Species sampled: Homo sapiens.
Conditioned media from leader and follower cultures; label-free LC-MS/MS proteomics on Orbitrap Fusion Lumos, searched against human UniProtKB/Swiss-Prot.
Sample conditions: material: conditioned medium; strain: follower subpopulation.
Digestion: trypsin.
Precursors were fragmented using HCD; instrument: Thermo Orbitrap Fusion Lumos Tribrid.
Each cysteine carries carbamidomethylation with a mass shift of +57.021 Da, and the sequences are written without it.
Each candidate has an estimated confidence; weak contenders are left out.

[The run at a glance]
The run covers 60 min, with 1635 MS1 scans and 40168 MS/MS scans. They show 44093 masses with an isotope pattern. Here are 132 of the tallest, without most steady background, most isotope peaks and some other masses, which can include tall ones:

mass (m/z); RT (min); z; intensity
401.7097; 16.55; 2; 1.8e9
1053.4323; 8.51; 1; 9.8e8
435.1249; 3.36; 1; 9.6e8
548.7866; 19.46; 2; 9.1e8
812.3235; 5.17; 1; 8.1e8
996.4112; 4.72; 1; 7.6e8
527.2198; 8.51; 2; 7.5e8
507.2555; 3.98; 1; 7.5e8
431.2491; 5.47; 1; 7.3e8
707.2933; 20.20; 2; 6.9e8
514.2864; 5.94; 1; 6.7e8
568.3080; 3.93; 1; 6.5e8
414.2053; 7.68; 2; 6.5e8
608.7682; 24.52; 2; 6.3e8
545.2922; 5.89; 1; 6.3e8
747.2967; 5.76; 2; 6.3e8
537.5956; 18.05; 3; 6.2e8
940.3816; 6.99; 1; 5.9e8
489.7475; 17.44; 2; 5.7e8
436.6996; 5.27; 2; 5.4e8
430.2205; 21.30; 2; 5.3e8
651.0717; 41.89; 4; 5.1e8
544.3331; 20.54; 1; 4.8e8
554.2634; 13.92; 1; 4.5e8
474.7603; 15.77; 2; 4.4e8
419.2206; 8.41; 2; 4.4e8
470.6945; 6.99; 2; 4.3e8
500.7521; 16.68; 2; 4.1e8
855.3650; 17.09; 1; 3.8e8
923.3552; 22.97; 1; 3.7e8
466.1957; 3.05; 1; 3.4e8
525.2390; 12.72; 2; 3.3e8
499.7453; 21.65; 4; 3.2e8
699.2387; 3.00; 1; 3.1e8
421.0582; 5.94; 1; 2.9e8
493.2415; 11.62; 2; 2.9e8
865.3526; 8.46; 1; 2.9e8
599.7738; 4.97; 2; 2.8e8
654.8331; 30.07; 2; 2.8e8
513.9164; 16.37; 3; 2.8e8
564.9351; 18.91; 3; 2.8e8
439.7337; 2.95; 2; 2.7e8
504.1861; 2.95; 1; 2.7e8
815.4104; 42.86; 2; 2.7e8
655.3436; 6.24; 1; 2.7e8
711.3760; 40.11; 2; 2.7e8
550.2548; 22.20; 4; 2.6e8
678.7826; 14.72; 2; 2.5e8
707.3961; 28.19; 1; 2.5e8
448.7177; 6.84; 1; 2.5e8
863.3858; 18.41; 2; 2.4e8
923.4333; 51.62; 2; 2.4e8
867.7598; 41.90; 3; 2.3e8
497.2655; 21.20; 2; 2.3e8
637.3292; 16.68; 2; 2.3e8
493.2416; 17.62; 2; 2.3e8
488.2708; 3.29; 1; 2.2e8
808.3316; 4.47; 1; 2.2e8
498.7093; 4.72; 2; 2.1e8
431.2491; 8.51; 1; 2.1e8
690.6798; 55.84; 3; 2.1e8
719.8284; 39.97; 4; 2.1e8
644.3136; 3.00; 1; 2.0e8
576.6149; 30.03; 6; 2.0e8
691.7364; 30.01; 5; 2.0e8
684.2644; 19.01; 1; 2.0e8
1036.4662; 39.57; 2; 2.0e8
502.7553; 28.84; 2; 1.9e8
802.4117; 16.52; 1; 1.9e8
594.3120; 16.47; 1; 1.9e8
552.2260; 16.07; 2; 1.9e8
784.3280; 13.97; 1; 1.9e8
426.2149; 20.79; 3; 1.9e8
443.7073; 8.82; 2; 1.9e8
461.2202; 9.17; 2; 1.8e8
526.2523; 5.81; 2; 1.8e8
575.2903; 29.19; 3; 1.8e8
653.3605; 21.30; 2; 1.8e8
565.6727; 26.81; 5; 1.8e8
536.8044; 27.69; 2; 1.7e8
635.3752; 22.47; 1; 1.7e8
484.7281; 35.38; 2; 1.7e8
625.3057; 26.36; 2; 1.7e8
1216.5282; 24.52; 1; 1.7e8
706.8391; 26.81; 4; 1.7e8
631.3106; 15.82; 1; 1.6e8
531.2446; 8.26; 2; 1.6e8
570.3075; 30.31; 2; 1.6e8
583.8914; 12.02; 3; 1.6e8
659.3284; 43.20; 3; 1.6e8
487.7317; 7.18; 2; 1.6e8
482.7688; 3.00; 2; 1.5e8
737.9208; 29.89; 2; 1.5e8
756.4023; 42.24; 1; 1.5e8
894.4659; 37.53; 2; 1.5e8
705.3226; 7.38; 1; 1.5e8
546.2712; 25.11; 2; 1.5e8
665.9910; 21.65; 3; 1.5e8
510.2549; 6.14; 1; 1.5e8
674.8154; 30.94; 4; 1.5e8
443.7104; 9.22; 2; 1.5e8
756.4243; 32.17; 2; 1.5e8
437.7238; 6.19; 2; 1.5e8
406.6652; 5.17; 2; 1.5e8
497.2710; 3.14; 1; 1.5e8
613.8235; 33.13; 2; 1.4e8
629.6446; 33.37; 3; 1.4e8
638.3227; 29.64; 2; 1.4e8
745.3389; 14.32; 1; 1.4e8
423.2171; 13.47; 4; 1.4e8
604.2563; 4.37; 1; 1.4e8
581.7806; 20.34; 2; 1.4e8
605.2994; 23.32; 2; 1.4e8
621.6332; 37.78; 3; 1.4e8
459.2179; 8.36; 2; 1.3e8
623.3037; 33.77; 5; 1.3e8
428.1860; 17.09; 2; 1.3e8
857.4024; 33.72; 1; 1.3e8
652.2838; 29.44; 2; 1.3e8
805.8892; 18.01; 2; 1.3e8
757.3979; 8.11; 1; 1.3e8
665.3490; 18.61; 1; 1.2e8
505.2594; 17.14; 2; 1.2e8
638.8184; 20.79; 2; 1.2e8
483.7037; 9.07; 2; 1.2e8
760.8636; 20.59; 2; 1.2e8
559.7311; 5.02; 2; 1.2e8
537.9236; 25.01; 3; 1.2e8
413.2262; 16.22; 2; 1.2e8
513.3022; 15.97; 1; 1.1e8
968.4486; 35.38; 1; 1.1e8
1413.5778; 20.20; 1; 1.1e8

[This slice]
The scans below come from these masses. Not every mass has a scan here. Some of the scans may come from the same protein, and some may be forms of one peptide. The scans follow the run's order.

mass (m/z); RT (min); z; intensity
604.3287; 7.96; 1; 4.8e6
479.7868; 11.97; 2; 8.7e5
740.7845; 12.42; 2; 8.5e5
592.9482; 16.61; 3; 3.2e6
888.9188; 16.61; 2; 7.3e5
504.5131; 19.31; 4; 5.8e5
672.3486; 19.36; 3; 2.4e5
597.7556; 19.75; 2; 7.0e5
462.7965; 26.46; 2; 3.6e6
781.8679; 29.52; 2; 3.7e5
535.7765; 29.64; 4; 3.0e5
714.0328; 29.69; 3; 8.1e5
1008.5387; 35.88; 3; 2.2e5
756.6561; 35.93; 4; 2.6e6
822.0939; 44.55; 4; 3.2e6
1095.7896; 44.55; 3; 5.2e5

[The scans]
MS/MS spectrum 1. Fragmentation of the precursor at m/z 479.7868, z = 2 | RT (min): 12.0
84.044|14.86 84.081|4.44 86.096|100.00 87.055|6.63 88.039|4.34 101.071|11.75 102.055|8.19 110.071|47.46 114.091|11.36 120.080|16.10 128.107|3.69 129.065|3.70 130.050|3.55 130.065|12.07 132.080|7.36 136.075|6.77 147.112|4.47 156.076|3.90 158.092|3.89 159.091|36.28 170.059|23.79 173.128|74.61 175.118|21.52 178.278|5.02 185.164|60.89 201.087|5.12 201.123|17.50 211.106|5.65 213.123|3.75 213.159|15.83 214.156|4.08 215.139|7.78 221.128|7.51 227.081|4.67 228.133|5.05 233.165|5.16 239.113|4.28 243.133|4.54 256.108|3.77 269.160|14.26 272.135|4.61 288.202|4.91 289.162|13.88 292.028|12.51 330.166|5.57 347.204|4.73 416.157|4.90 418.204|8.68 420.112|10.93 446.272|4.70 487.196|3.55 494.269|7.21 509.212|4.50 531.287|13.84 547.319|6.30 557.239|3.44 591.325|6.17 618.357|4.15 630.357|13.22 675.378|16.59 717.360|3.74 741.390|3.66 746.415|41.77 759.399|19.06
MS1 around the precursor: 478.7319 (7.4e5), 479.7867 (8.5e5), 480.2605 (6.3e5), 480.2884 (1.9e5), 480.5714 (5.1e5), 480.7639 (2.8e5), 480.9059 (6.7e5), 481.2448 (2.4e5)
Peak labels: 86.096 (immonium L/I) | 185.164 (a2+) | 746.415 (y8+) | 175.118 (y1+) | 675.378 (y7+) | 213.159 (b2+) | 547.319 (y5+) | 228.133 (VAG internal) | 446.272 (y4+) | 618.357 (y6+) | 158.092 (y1-NH3+)
Putative peptide: LVAGATSIAR
Confidence in the match: 0.99
Next best: n/a
Protein: Vinculin (VCL, P18206)

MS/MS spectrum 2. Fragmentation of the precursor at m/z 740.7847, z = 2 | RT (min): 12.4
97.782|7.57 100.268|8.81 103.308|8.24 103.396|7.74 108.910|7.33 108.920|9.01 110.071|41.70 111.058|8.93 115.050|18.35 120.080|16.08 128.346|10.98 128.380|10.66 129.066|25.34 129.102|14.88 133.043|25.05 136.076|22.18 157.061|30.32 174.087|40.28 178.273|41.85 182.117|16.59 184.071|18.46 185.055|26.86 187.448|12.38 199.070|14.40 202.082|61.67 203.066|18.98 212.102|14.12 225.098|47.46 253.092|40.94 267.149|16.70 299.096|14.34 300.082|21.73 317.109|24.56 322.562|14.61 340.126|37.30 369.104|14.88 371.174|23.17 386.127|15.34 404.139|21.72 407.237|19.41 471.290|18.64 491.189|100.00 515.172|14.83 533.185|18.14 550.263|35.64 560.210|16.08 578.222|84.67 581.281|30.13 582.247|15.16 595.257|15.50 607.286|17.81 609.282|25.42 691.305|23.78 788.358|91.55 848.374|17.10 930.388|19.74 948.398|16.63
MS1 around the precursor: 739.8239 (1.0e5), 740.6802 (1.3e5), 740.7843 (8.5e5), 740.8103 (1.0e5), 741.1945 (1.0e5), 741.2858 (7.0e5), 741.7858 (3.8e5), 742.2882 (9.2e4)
Peak labels: 491.189 (y4+) | 788.358 (y7+) | 578.222 (y5+) | 202.082 (b2+) | 225.098 (SH internal) | 110.071 (immonium H) | 253.092 (HD internal) | 174.087 (a2+) | 340.126 (SHD internal) | 550.263 (PLSHD internal) | 185.055 (b2-NH3+) | 133.043 (immonium C(cam)) | 317.109 (b3+) | 691.305 (y6+) | 371.174 (CPL internal) | 136.076 (immonium Y) | 300.082 (b3-NH3+) | 404.139 (b4+) | 930.388 (y8-H2O+) | 203.066 (SD internal) | 184.071 (b2-H2O+) | 533.185 (b5+) | 607.286 (PLSHDG internal) | 948.398 (y8+) | 560.210 (y5-H2O+) | 386.127 (b4-H2O+) | 515.172 (b5-H2O+) | 299.096 (b3-H2O+)
Putative peptide: NSDSECPLSHDGY
Confidence in the match: 0.99
Next best: n/a
Protein: Pro-epidermal growth factor (EGF, P01133)

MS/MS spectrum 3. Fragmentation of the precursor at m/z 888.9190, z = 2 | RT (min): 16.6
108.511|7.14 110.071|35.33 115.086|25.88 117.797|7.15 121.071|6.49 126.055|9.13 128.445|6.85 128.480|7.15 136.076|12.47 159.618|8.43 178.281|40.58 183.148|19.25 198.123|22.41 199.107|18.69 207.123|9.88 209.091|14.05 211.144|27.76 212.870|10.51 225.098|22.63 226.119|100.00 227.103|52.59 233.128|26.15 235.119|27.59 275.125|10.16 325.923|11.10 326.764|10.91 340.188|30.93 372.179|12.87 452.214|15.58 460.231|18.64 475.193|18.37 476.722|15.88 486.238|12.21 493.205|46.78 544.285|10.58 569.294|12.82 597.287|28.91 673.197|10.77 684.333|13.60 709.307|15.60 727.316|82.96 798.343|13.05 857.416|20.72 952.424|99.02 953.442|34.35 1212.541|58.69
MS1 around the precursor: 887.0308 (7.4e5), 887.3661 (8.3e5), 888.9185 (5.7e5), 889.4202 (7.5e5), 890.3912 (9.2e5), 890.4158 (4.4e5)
Peak labels: 226.119 (PQ internal) | 952.424 (y9+) | 727.316 (y6+) | 1212.541 (y11+) | 227.103 (PE internal) | 493.205 (y4+) | 110.071 (immonium H) | 340.188 (b3+) | 597.287 (PGAPHH internal) | 211.144 (b2+) | 235.119 (PH internal) | 225.098 (HS internal) | 198.123 (PQ-CO internal) | 183.148 (a2+) | 199.107 (PE-CO internal) | 460.231 (PGAPH internal) | 475.193 (y4-H2O+) | 476.722 (y9++) | 709.307 (y6-H2O+) | 452.214 (PEPQ internal) | 209.091 (PE-H2O internal) | 798.343 (y7+) | 372.179 (PHH internal) | 136.076 (immonium Y) | 486.238 (PQPY internal) | 275.125 (HH internal) | 207.123 (PH-CO internal)
Putative peptide: LPEPQPYPGAPHHSSY
Confidence in the match: 0.90
Next best: n/a
Protein: Collagen alpha-1(XVIII) chain (COL18A1, P39060)

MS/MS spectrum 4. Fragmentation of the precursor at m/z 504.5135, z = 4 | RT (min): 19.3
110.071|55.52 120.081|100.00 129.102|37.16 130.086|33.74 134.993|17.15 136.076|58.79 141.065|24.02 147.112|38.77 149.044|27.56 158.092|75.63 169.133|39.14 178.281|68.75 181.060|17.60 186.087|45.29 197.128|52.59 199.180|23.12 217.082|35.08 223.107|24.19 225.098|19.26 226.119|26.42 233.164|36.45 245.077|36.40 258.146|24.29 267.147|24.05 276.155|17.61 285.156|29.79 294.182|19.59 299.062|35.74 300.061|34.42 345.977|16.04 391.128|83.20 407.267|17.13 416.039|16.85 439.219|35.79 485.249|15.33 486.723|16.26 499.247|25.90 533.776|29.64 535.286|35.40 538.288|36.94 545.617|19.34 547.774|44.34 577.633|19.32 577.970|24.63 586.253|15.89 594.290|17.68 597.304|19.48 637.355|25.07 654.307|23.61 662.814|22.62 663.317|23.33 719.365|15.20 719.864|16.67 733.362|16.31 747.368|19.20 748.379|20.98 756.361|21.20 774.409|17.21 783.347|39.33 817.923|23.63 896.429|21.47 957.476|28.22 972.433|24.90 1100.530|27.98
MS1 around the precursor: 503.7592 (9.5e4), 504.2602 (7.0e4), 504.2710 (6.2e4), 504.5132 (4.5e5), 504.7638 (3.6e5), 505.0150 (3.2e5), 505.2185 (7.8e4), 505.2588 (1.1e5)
Peak labels: 158.092 (a2+) | 136.076 (immonium Y) | 110.071 (immonium H) | 186.087 (b2+) | 147.112 (y1+) | 129.102 (y1-H2O+) | 538.288 (y4+) | 439.219 (y3+) | 130.086 (y1-NH3+) | 285.156 (b3+) | 1100.530 (y9+) | 637.355 (y5+) | 577.970 (y15+++ iso1) | 258.146 (y2-H2O+) | 267.147 (b3-H2O+) | 654.307 (y11-NH3++) | 663.317 (y11++ iso1) | 662.814 (y11++) | 294.182 (VPP internal) | 577.633 (y15+++) | 594.290 (y10++) | 276.155 (y2+) | 774.409 (y6+) | 407.267 (PPVI internal) | 719.864 (y12++ iso1) | 719.365 (y12++)
Putative peptide: NAVPPVIHSPNDHVVYEK
Confidence in the match: 0.99
Next best: n/a
Protein: Interleukin-1 receptor accessory protein (IL1RAP, Q9NPH3)

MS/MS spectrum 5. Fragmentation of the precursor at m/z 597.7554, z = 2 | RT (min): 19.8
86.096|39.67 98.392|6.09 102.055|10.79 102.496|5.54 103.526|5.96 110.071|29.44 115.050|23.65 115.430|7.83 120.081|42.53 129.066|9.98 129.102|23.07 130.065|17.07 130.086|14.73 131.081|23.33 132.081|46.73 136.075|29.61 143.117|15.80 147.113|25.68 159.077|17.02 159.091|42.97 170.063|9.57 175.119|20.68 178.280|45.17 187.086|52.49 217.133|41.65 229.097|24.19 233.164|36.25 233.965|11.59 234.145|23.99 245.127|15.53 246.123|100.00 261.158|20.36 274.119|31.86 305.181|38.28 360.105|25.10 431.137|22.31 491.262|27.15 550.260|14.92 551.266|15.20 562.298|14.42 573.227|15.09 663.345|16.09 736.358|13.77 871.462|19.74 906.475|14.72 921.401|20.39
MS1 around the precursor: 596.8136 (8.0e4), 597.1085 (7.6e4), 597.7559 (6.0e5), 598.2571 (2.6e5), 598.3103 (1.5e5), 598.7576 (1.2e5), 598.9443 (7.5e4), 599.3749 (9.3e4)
Peak labels: 246.123 (a2+) | 159.091 (immonium W) | 305.181 (y3+) | 274.119 (b2+) | 491.262 (y4+) | 147.113 (y1+) | 360.105 (DED internal) | 234.145 (y2+) | 129.102 (y1-H2O+) | 921.401 (y8+) | 130.086 (y1-NH3+) | 562.298 (y5+) | 102.055 (immonium E)
Putative peptide: SWDEDAWASK
Confidence in the match: 0.99
Next best: n/a
Protein: Vinculin (VCL, P18206)

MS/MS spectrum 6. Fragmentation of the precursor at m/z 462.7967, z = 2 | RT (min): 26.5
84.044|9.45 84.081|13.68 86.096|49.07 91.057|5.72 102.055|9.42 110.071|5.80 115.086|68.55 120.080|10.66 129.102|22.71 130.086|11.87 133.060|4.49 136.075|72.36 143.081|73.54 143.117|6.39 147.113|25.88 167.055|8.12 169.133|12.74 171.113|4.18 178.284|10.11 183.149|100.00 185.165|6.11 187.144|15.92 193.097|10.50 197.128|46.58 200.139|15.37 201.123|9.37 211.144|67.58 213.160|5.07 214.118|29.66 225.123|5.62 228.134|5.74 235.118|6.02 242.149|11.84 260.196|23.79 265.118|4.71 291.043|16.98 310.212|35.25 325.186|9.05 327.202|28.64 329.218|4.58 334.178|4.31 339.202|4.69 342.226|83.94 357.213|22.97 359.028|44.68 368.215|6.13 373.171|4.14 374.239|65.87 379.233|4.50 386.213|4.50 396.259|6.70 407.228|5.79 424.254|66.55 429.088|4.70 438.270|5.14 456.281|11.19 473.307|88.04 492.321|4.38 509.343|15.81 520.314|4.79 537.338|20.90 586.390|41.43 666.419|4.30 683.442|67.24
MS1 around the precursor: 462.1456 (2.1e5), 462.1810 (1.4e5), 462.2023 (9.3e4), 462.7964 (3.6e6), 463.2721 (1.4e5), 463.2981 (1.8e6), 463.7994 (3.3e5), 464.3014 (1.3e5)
Peak labels: 183.149 (PI-CO internal) | 473.307 (y4+) | 342.226 (y6++) | 143.081 (b2+) | 115.086 (a2+) | 211.144 (PI internal) | 683.442 (y6+) | 424.254 (PIVN internal) | 374.239 (y3+) | 86.096 (immonium L/I) | 197.128 (VP internal) | 586.390 (y5+) | 310.212 (VPI internal) | 214.118 (VN internal) | 327.202 (IVN internal) | 147.113 (y1+) | 260.196 (y2+) | 357.213 (y3-NH3+) | 129.102 (y1-H2O+) | 537.338 (PIVNL internal) | 200.139 (NL-CO internal) | 84.081 (immonium K-NH3) | 169.133 (VP-CO internal) | 130.086 (y1-NH3+) | 242.149 (b3+) | 456.281 (y4-NH3+) | 143.117 (AV-CO internal) | 185.165 (IV-CO internal) | 228.134 (NL internal) | 213.160 (IV internal) | 339.202 (b4+) | 666.419 (y6-NH3+) | 171.113 (AV internal)
Putative peptide: AAVPIVNLK
Confidence in the match: 0.99
Next best: n/a
Protein: Collagen alpha-1(XVIII) chain (COL18A1, P39060)

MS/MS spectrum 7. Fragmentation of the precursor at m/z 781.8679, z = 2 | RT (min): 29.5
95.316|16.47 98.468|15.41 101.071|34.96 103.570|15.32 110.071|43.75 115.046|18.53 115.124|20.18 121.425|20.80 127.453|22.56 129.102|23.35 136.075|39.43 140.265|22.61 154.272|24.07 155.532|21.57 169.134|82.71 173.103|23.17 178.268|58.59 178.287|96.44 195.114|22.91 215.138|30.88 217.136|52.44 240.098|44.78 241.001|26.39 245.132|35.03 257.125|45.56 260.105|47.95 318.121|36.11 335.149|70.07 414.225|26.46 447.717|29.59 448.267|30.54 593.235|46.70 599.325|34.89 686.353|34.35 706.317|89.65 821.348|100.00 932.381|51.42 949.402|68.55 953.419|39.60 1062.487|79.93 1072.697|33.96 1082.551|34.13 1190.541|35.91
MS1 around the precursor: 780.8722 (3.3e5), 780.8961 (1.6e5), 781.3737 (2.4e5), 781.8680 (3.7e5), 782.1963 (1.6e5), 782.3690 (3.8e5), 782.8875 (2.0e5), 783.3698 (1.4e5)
Peak labels: 821.348 (y6+) | 706.317 (y5+) | 1062.487 (y8+) | 335.149 (y2+) | 949.402 (y7+) | 217.136 (a2+) | 932.381 (y7-NH3+) | 593.235 (y4+) | 318.121 (y2-NH3+) | 1190.541 (y9+) | 245.132 (b2+) | 101.071 (immonium Q)
Putative peptide: LMQQLQDLEECR
Confidence in the match: 0.99
Next best: n/a
Protein: Protein LZIC (LZIC, Q8WZA0)

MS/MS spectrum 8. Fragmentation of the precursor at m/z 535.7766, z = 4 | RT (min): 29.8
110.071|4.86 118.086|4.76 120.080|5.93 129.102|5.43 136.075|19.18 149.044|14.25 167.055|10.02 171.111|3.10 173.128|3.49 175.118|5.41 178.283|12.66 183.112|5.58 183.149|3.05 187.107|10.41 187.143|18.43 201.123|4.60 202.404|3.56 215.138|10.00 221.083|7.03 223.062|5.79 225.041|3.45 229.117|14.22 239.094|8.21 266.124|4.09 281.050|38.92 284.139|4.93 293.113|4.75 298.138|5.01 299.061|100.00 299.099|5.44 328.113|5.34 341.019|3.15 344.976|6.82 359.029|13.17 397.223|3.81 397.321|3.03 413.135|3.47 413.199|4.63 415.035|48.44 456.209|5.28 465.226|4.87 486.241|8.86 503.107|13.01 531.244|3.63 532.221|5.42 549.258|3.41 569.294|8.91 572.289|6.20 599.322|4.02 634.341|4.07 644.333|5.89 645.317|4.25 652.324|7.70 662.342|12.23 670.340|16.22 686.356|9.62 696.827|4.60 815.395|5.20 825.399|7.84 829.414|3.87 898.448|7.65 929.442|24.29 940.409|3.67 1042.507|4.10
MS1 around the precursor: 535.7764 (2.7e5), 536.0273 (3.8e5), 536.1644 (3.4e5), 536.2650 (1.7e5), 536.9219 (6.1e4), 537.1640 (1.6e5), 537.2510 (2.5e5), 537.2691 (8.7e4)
Peak labels: 929.442 (y8+) | 670.340 (b6+) | 686.356 (y6+) | 569.294 (b5+) | 486.241 (y4+) | 652.324 (b6-H2O+) | 898.448 (b8+) | 572.289 (y10++) | 175.118 (y1+) | 456.209 (b4+) | 815.395 (y7+) | 465.226 (y8++) | 110.071 (immonium H) | 599.322 (y5+)
Putative peptide: KPDDITIDVTINESISHSR
Confidence in the match: 0.99
Next best: n/a
Protein: Interleukin-1 receptor accessory protein (IL1RAP, Q9NPH3)

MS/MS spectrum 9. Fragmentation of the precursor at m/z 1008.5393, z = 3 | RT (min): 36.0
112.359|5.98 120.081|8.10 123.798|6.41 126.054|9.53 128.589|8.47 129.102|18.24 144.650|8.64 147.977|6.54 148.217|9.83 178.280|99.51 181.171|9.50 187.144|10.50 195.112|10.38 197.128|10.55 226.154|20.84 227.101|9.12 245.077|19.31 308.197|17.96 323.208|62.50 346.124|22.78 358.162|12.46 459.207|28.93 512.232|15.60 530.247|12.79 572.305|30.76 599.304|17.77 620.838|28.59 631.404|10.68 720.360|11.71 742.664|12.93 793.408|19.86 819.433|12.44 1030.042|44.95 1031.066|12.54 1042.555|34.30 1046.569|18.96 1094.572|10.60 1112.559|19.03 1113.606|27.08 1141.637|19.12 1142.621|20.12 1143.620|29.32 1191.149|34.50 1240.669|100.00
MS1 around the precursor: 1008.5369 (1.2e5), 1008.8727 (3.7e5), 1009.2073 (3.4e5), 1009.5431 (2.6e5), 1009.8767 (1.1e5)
Peak labels: 1240.669 (y11+) | 323.208 (PPK internal) | 1030.042 (y19++) | 1191.149 (y22++) | 572.305 (y10++) | 1143.620 (y10+) | 459.207 (b4+) | 620.838 (y11++) | 346.124 (TDE internal) | 226.154 (PK internal) | 1142.621 (y21++) | 793.408 (y7+) | 245.077 (DE internal) | 1141.637 (b11-H2O+) | 1046.569 (y9+) | 129.102 (y1-H2O+) | 308.197 (PPL internal) | 599.304 (y5+) | 512.232 (PEGEV internal) | 358.162 (DEL internal) | 819.433 (b8-H2O+) | 197.128 (b2-H2O+) | 187.144 (a2+) | 195.112 (PP internal) | 227.101 (PE internal)
Putative peptide: LTDELAPPKPPLPEGEVPPPRPPPPEEK
Confidence in the match: 0.90
Next best: n/a
Protein: Vinculin (VCL, P18206)

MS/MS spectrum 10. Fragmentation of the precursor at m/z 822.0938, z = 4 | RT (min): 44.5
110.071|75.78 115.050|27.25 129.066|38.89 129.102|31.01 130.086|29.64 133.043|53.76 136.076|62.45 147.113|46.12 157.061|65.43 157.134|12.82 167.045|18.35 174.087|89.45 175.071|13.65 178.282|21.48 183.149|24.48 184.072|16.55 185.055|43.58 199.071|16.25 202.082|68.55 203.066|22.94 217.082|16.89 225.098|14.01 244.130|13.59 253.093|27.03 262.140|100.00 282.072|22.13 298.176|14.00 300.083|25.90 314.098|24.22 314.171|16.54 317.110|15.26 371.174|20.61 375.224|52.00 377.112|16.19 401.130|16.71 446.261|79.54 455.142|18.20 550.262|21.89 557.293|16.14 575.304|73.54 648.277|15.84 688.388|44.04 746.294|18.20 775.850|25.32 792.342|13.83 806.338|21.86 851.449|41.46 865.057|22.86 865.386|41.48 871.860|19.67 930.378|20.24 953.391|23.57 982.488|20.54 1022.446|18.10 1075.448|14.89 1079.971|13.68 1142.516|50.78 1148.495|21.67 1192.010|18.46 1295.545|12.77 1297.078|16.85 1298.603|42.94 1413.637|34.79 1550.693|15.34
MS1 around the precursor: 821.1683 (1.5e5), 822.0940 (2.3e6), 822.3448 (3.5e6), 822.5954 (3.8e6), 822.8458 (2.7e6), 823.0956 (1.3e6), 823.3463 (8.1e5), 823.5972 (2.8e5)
Peak labels: 262.140 (y2+) | 174.087 (a2+) | 446.261 (y4+) | 110.071 (immonium H) | 575.304 (y5+) | 202.082 (b2+) | 136.076 (immonium Y) | 133.043 (immonium C(cam)) | 375.224 (y3+) | 1142.516 (y9+) | 147.113 (y1+) | 688.388 (y6+) | 185.055 (b2-NH3+) | 1298.603 (y11+) | 865.386 (y22+++ iso1) | 851.449 (y7+) | 1413.637 (y12+) | 129.102 (y1-H2O+) | 130.086 (y1-NH3+) | 253.093 (HD internal) | 300.083 (b3-NH3+) | 775.850 (y13++) | 203.066 (SD internal) | 865.057 (y22+++) | 550.262 (PLSHD internal) | 1148.495 (y19++) | 371.174 (CPL internal) | 982.488 (y8+) | 1192.010 (y20++) | 455.142 (CMY internal) | 1022.446 (y17++) | 217.082 (SE internal) | 1297.078 (y22++) | 184.072 (b2-H2O+) | 314.171 (IEA internal) | 199.071 (SE-H2O internal) | 377.112 (SEC internal) | 557.293 (y5-H2O+) | 1550.693 (y13+) | 317.110 (b3+) | 225.098 (SH internal) | 298.176 (PLS internal) | 1079.971 (y18++) | 175.071 (SD-CO internal) | 244.130 (y2-H2O+)
Putative peptide: NSDSECPLSHDGYCLHDGVCMYIEALDK
Confidence in the match: 0.99
Next best: n/a
Protein: Pro-epidermal growth factor (EGF, P01133)

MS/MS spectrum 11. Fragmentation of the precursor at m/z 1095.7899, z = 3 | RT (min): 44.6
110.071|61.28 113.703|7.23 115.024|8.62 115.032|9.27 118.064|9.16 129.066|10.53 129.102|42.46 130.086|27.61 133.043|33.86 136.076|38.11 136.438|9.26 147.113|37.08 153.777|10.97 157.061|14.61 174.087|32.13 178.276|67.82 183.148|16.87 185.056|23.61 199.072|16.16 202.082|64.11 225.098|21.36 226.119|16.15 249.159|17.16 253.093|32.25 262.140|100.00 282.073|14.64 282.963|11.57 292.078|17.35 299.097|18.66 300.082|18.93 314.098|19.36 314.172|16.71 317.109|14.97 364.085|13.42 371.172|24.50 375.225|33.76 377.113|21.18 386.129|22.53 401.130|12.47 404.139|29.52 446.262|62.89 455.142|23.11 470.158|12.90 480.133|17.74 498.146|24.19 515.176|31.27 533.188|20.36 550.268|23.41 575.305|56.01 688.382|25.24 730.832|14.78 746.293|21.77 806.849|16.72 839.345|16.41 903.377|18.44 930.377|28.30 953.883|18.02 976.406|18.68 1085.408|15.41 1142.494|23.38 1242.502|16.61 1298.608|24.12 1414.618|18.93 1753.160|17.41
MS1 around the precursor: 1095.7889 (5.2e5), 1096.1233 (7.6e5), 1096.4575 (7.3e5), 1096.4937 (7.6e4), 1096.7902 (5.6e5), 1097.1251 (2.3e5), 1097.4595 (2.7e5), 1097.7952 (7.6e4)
The same neutral mass as scan 10, in a different charge state and at about the same time. Recurring here: scan 10's b3+, y1+, y2+, y3+, y4+, y5+, y6+ and y11+.
Peak labels: 262.140 (y2+) | 202.082 (b2+) | 446.262 (y4+) | 110.071 (immonium H) | 575.305 (y5+) | 129.102 (y1-H2O+) | 136.076 (immonium Y) | 147.113 (y1+) | 133.043 (immonium C(cam)) | 375.225 (y3+) | 253.093 (HD internal) | 174.087 (a2+) | 515.176 (b5-H2O+) | 404.139 (b4+) | 130.086 (y1-NH3+) | 688.382 (y6+) | 371.172 (CPL internal) | 1298.608 (y11+) | 185.056 (b2-NH3+) | 455.142 (CMY internal) | 386.129 (b4-H2O+) | 225.098 (SH internal) | 377.113 (SEC internal) | 533.188 (b5+) | 300.082 (b3-NH3+) | 299.097 (b3-H2O+) | 292.078 (CM internal) | 314.172 (IEA internal) | 317.109 (b3+)
Putative peptide: NSDSECPLSHDGYCLHDGVCMYIEALDK
Confidence in the match: 0.90
Next best: n/a
Protein: Pro-epidermal growth factor (EGF, P01133)

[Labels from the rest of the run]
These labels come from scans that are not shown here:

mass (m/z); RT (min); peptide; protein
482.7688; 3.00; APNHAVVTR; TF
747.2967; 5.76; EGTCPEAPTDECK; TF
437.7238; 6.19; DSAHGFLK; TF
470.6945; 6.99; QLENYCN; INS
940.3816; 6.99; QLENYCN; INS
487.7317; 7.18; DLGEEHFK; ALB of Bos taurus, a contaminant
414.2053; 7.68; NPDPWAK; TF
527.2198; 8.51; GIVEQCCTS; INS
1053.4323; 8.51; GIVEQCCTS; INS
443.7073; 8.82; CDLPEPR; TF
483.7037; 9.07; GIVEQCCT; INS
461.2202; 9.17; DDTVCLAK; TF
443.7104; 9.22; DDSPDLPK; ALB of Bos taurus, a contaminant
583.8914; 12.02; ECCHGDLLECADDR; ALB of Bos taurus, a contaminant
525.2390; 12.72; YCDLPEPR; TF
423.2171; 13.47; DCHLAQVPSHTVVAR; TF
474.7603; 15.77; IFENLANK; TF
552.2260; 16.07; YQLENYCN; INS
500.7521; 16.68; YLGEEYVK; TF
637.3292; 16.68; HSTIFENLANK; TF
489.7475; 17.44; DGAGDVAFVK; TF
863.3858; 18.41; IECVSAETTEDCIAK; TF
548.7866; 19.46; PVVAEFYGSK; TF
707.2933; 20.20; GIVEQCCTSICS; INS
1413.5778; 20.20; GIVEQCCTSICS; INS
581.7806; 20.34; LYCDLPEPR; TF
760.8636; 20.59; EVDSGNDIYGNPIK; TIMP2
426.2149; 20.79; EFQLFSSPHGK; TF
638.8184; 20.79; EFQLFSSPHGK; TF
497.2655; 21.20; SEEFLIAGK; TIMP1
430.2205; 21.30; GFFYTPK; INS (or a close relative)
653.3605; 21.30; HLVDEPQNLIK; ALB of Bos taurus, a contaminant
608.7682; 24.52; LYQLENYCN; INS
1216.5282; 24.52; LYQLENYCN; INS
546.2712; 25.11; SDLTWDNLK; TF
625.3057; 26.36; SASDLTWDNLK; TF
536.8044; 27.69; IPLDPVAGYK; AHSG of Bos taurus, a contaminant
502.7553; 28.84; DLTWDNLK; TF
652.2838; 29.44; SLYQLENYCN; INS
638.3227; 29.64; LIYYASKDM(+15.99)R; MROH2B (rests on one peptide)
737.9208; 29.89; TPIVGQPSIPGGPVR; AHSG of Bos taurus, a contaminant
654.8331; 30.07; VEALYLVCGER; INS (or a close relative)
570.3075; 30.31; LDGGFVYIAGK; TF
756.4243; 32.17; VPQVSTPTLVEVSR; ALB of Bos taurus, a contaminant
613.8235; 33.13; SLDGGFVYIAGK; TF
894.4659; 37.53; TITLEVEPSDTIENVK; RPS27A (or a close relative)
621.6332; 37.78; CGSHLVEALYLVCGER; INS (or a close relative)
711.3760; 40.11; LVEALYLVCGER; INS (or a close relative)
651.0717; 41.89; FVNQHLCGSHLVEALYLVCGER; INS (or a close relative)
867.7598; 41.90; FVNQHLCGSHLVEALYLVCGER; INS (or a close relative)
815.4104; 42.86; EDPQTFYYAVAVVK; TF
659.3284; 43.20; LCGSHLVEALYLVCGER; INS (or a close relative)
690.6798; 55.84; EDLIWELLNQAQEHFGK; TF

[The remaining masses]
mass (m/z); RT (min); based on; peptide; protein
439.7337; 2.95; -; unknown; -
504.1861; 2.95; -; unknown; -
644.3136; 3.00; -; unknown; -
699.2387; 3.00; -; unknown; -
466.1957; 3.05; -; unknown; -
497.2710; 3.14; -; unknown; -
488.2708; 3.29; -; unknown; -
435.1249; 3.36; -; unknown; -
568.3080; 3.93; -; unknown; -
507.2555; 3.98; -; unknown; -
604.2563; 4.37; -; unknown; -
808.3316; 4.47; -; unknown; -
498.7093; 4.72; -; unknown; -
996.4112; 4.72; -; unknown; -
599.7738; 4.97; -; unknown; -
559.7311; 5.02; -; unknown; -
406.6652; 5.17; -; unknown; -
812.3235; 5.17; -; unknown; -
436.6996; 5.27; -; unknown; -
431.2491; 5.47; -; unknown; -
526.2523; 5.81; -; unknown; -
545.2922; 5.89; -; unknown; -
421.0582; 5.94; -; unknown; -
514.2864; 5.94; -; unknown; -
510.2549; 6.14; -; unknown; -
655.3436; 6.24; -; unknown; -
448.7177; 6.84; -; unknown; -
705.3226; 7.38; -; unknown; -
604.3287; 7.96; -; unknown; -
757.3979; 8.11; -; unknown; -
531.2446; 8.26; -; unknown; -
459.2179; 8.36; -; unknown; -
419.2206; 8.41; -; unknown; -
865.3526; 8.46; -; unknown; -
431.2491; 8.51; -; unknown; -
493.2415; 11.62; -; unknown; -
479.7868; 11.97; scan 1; LVAGATSIAR; VCL
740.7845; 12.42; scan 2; NSDSECPLSHDGY; EGF
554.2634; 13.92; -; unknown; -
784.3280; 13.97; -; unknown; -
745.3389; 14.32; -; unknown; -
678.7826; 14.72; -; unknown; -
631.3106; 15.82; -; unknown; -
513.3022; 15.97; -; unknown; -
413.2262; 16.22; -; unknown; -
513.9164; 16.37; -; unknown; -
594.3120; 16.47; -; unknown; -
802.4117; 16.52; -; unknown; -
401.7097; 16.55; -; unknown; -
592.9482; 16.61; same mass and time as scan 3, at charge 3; LPEPQPYPGAPHHSSY; COL18A1
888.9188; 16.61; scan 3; LPEPQPYPGAPHHSSY; COL18A1
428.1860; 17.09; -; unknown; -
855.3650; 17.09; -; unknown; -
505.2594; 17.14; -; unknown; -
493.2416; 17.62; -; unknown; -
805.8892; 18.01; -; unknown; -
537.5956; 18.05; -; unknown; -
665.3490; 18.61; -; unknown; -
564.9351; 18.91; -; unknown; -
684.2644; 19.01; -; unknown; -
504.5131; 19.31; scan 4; NAVPPVIHSPNDHVVYEK; IL1RAP
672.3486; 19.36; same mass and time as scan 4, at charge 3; NAVPPVIHSPNDHVVYEK; IL1RAP
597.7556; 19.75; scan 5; SWDEDAWASK; VCL
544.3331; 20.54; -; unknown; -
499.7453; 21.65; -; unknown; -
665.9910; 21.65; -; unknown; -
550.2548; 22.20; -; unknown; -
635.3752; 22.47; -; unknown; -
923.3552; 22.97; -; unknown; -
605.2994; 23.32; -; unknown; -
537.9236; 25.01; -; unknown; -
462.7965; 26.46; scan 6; AAVPIVNLK; COL18A1
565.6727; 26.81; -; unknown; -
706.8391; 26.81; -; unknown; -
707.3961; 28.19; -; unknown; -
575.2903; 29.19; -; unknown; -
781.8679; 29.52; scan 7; LMQQLQDLEECR; LZIC
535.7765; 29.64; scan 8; KPDDITIDVTINESISHSR; IL1RAP
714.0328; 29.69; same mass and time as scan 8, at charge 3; KPDDITIDVTINESISHSR; IL1RAP
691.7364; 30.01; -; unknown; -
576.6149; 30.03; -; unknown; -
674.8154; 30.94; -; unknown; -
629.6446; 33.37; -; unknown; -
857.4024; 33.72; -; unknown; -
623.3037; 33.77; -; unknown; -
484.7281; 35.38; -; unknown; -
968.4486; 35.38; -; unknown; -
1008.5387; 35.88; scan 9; LTDELAPPKPPLPEGEVPPPRPPPPEEK; VCL
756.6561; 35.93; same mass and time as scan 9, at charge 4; LTDELAPPKPPLPEGEVPPPRPPPPEEK; VCL
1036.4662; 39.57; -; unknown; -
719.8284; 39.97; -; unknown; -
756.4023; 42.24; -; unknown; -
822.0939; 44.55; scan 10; NSDSECPLSHDGYCLHDGVCMYIEALDK; EGF
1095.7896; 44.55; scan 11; NSDSECPLSHDGYCLHDGVCMYIEALDK; EGF
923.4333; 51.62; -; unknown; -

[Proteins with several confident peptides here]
- Scans 1, 5 and 9: 3 peptides of Vinculin (VCL, P18206). These scans cover residues 252-261, 749-758 and 854-881 of its 1134 residues.
- Scans 2, 10 and 11: 2 peptides of Pro-epidermal growth factor (EGF, P01133). These scans cover residues 971-998 of its 1207 residues.
- Scans 3 and 6: 2 peptides of Collagen alpha-1(XVIII) chain (COL18A1, P39060). These scans cover residues 1543-1558 and 1638-1646 of its 1754 residues.
- Scans 4 and 8: 2 peptides of Interleukin-1 receptor accessory protein (IL1RAP, Q9NPH3). These scans cover residues 239-256 and 288-306 of its 570 residues.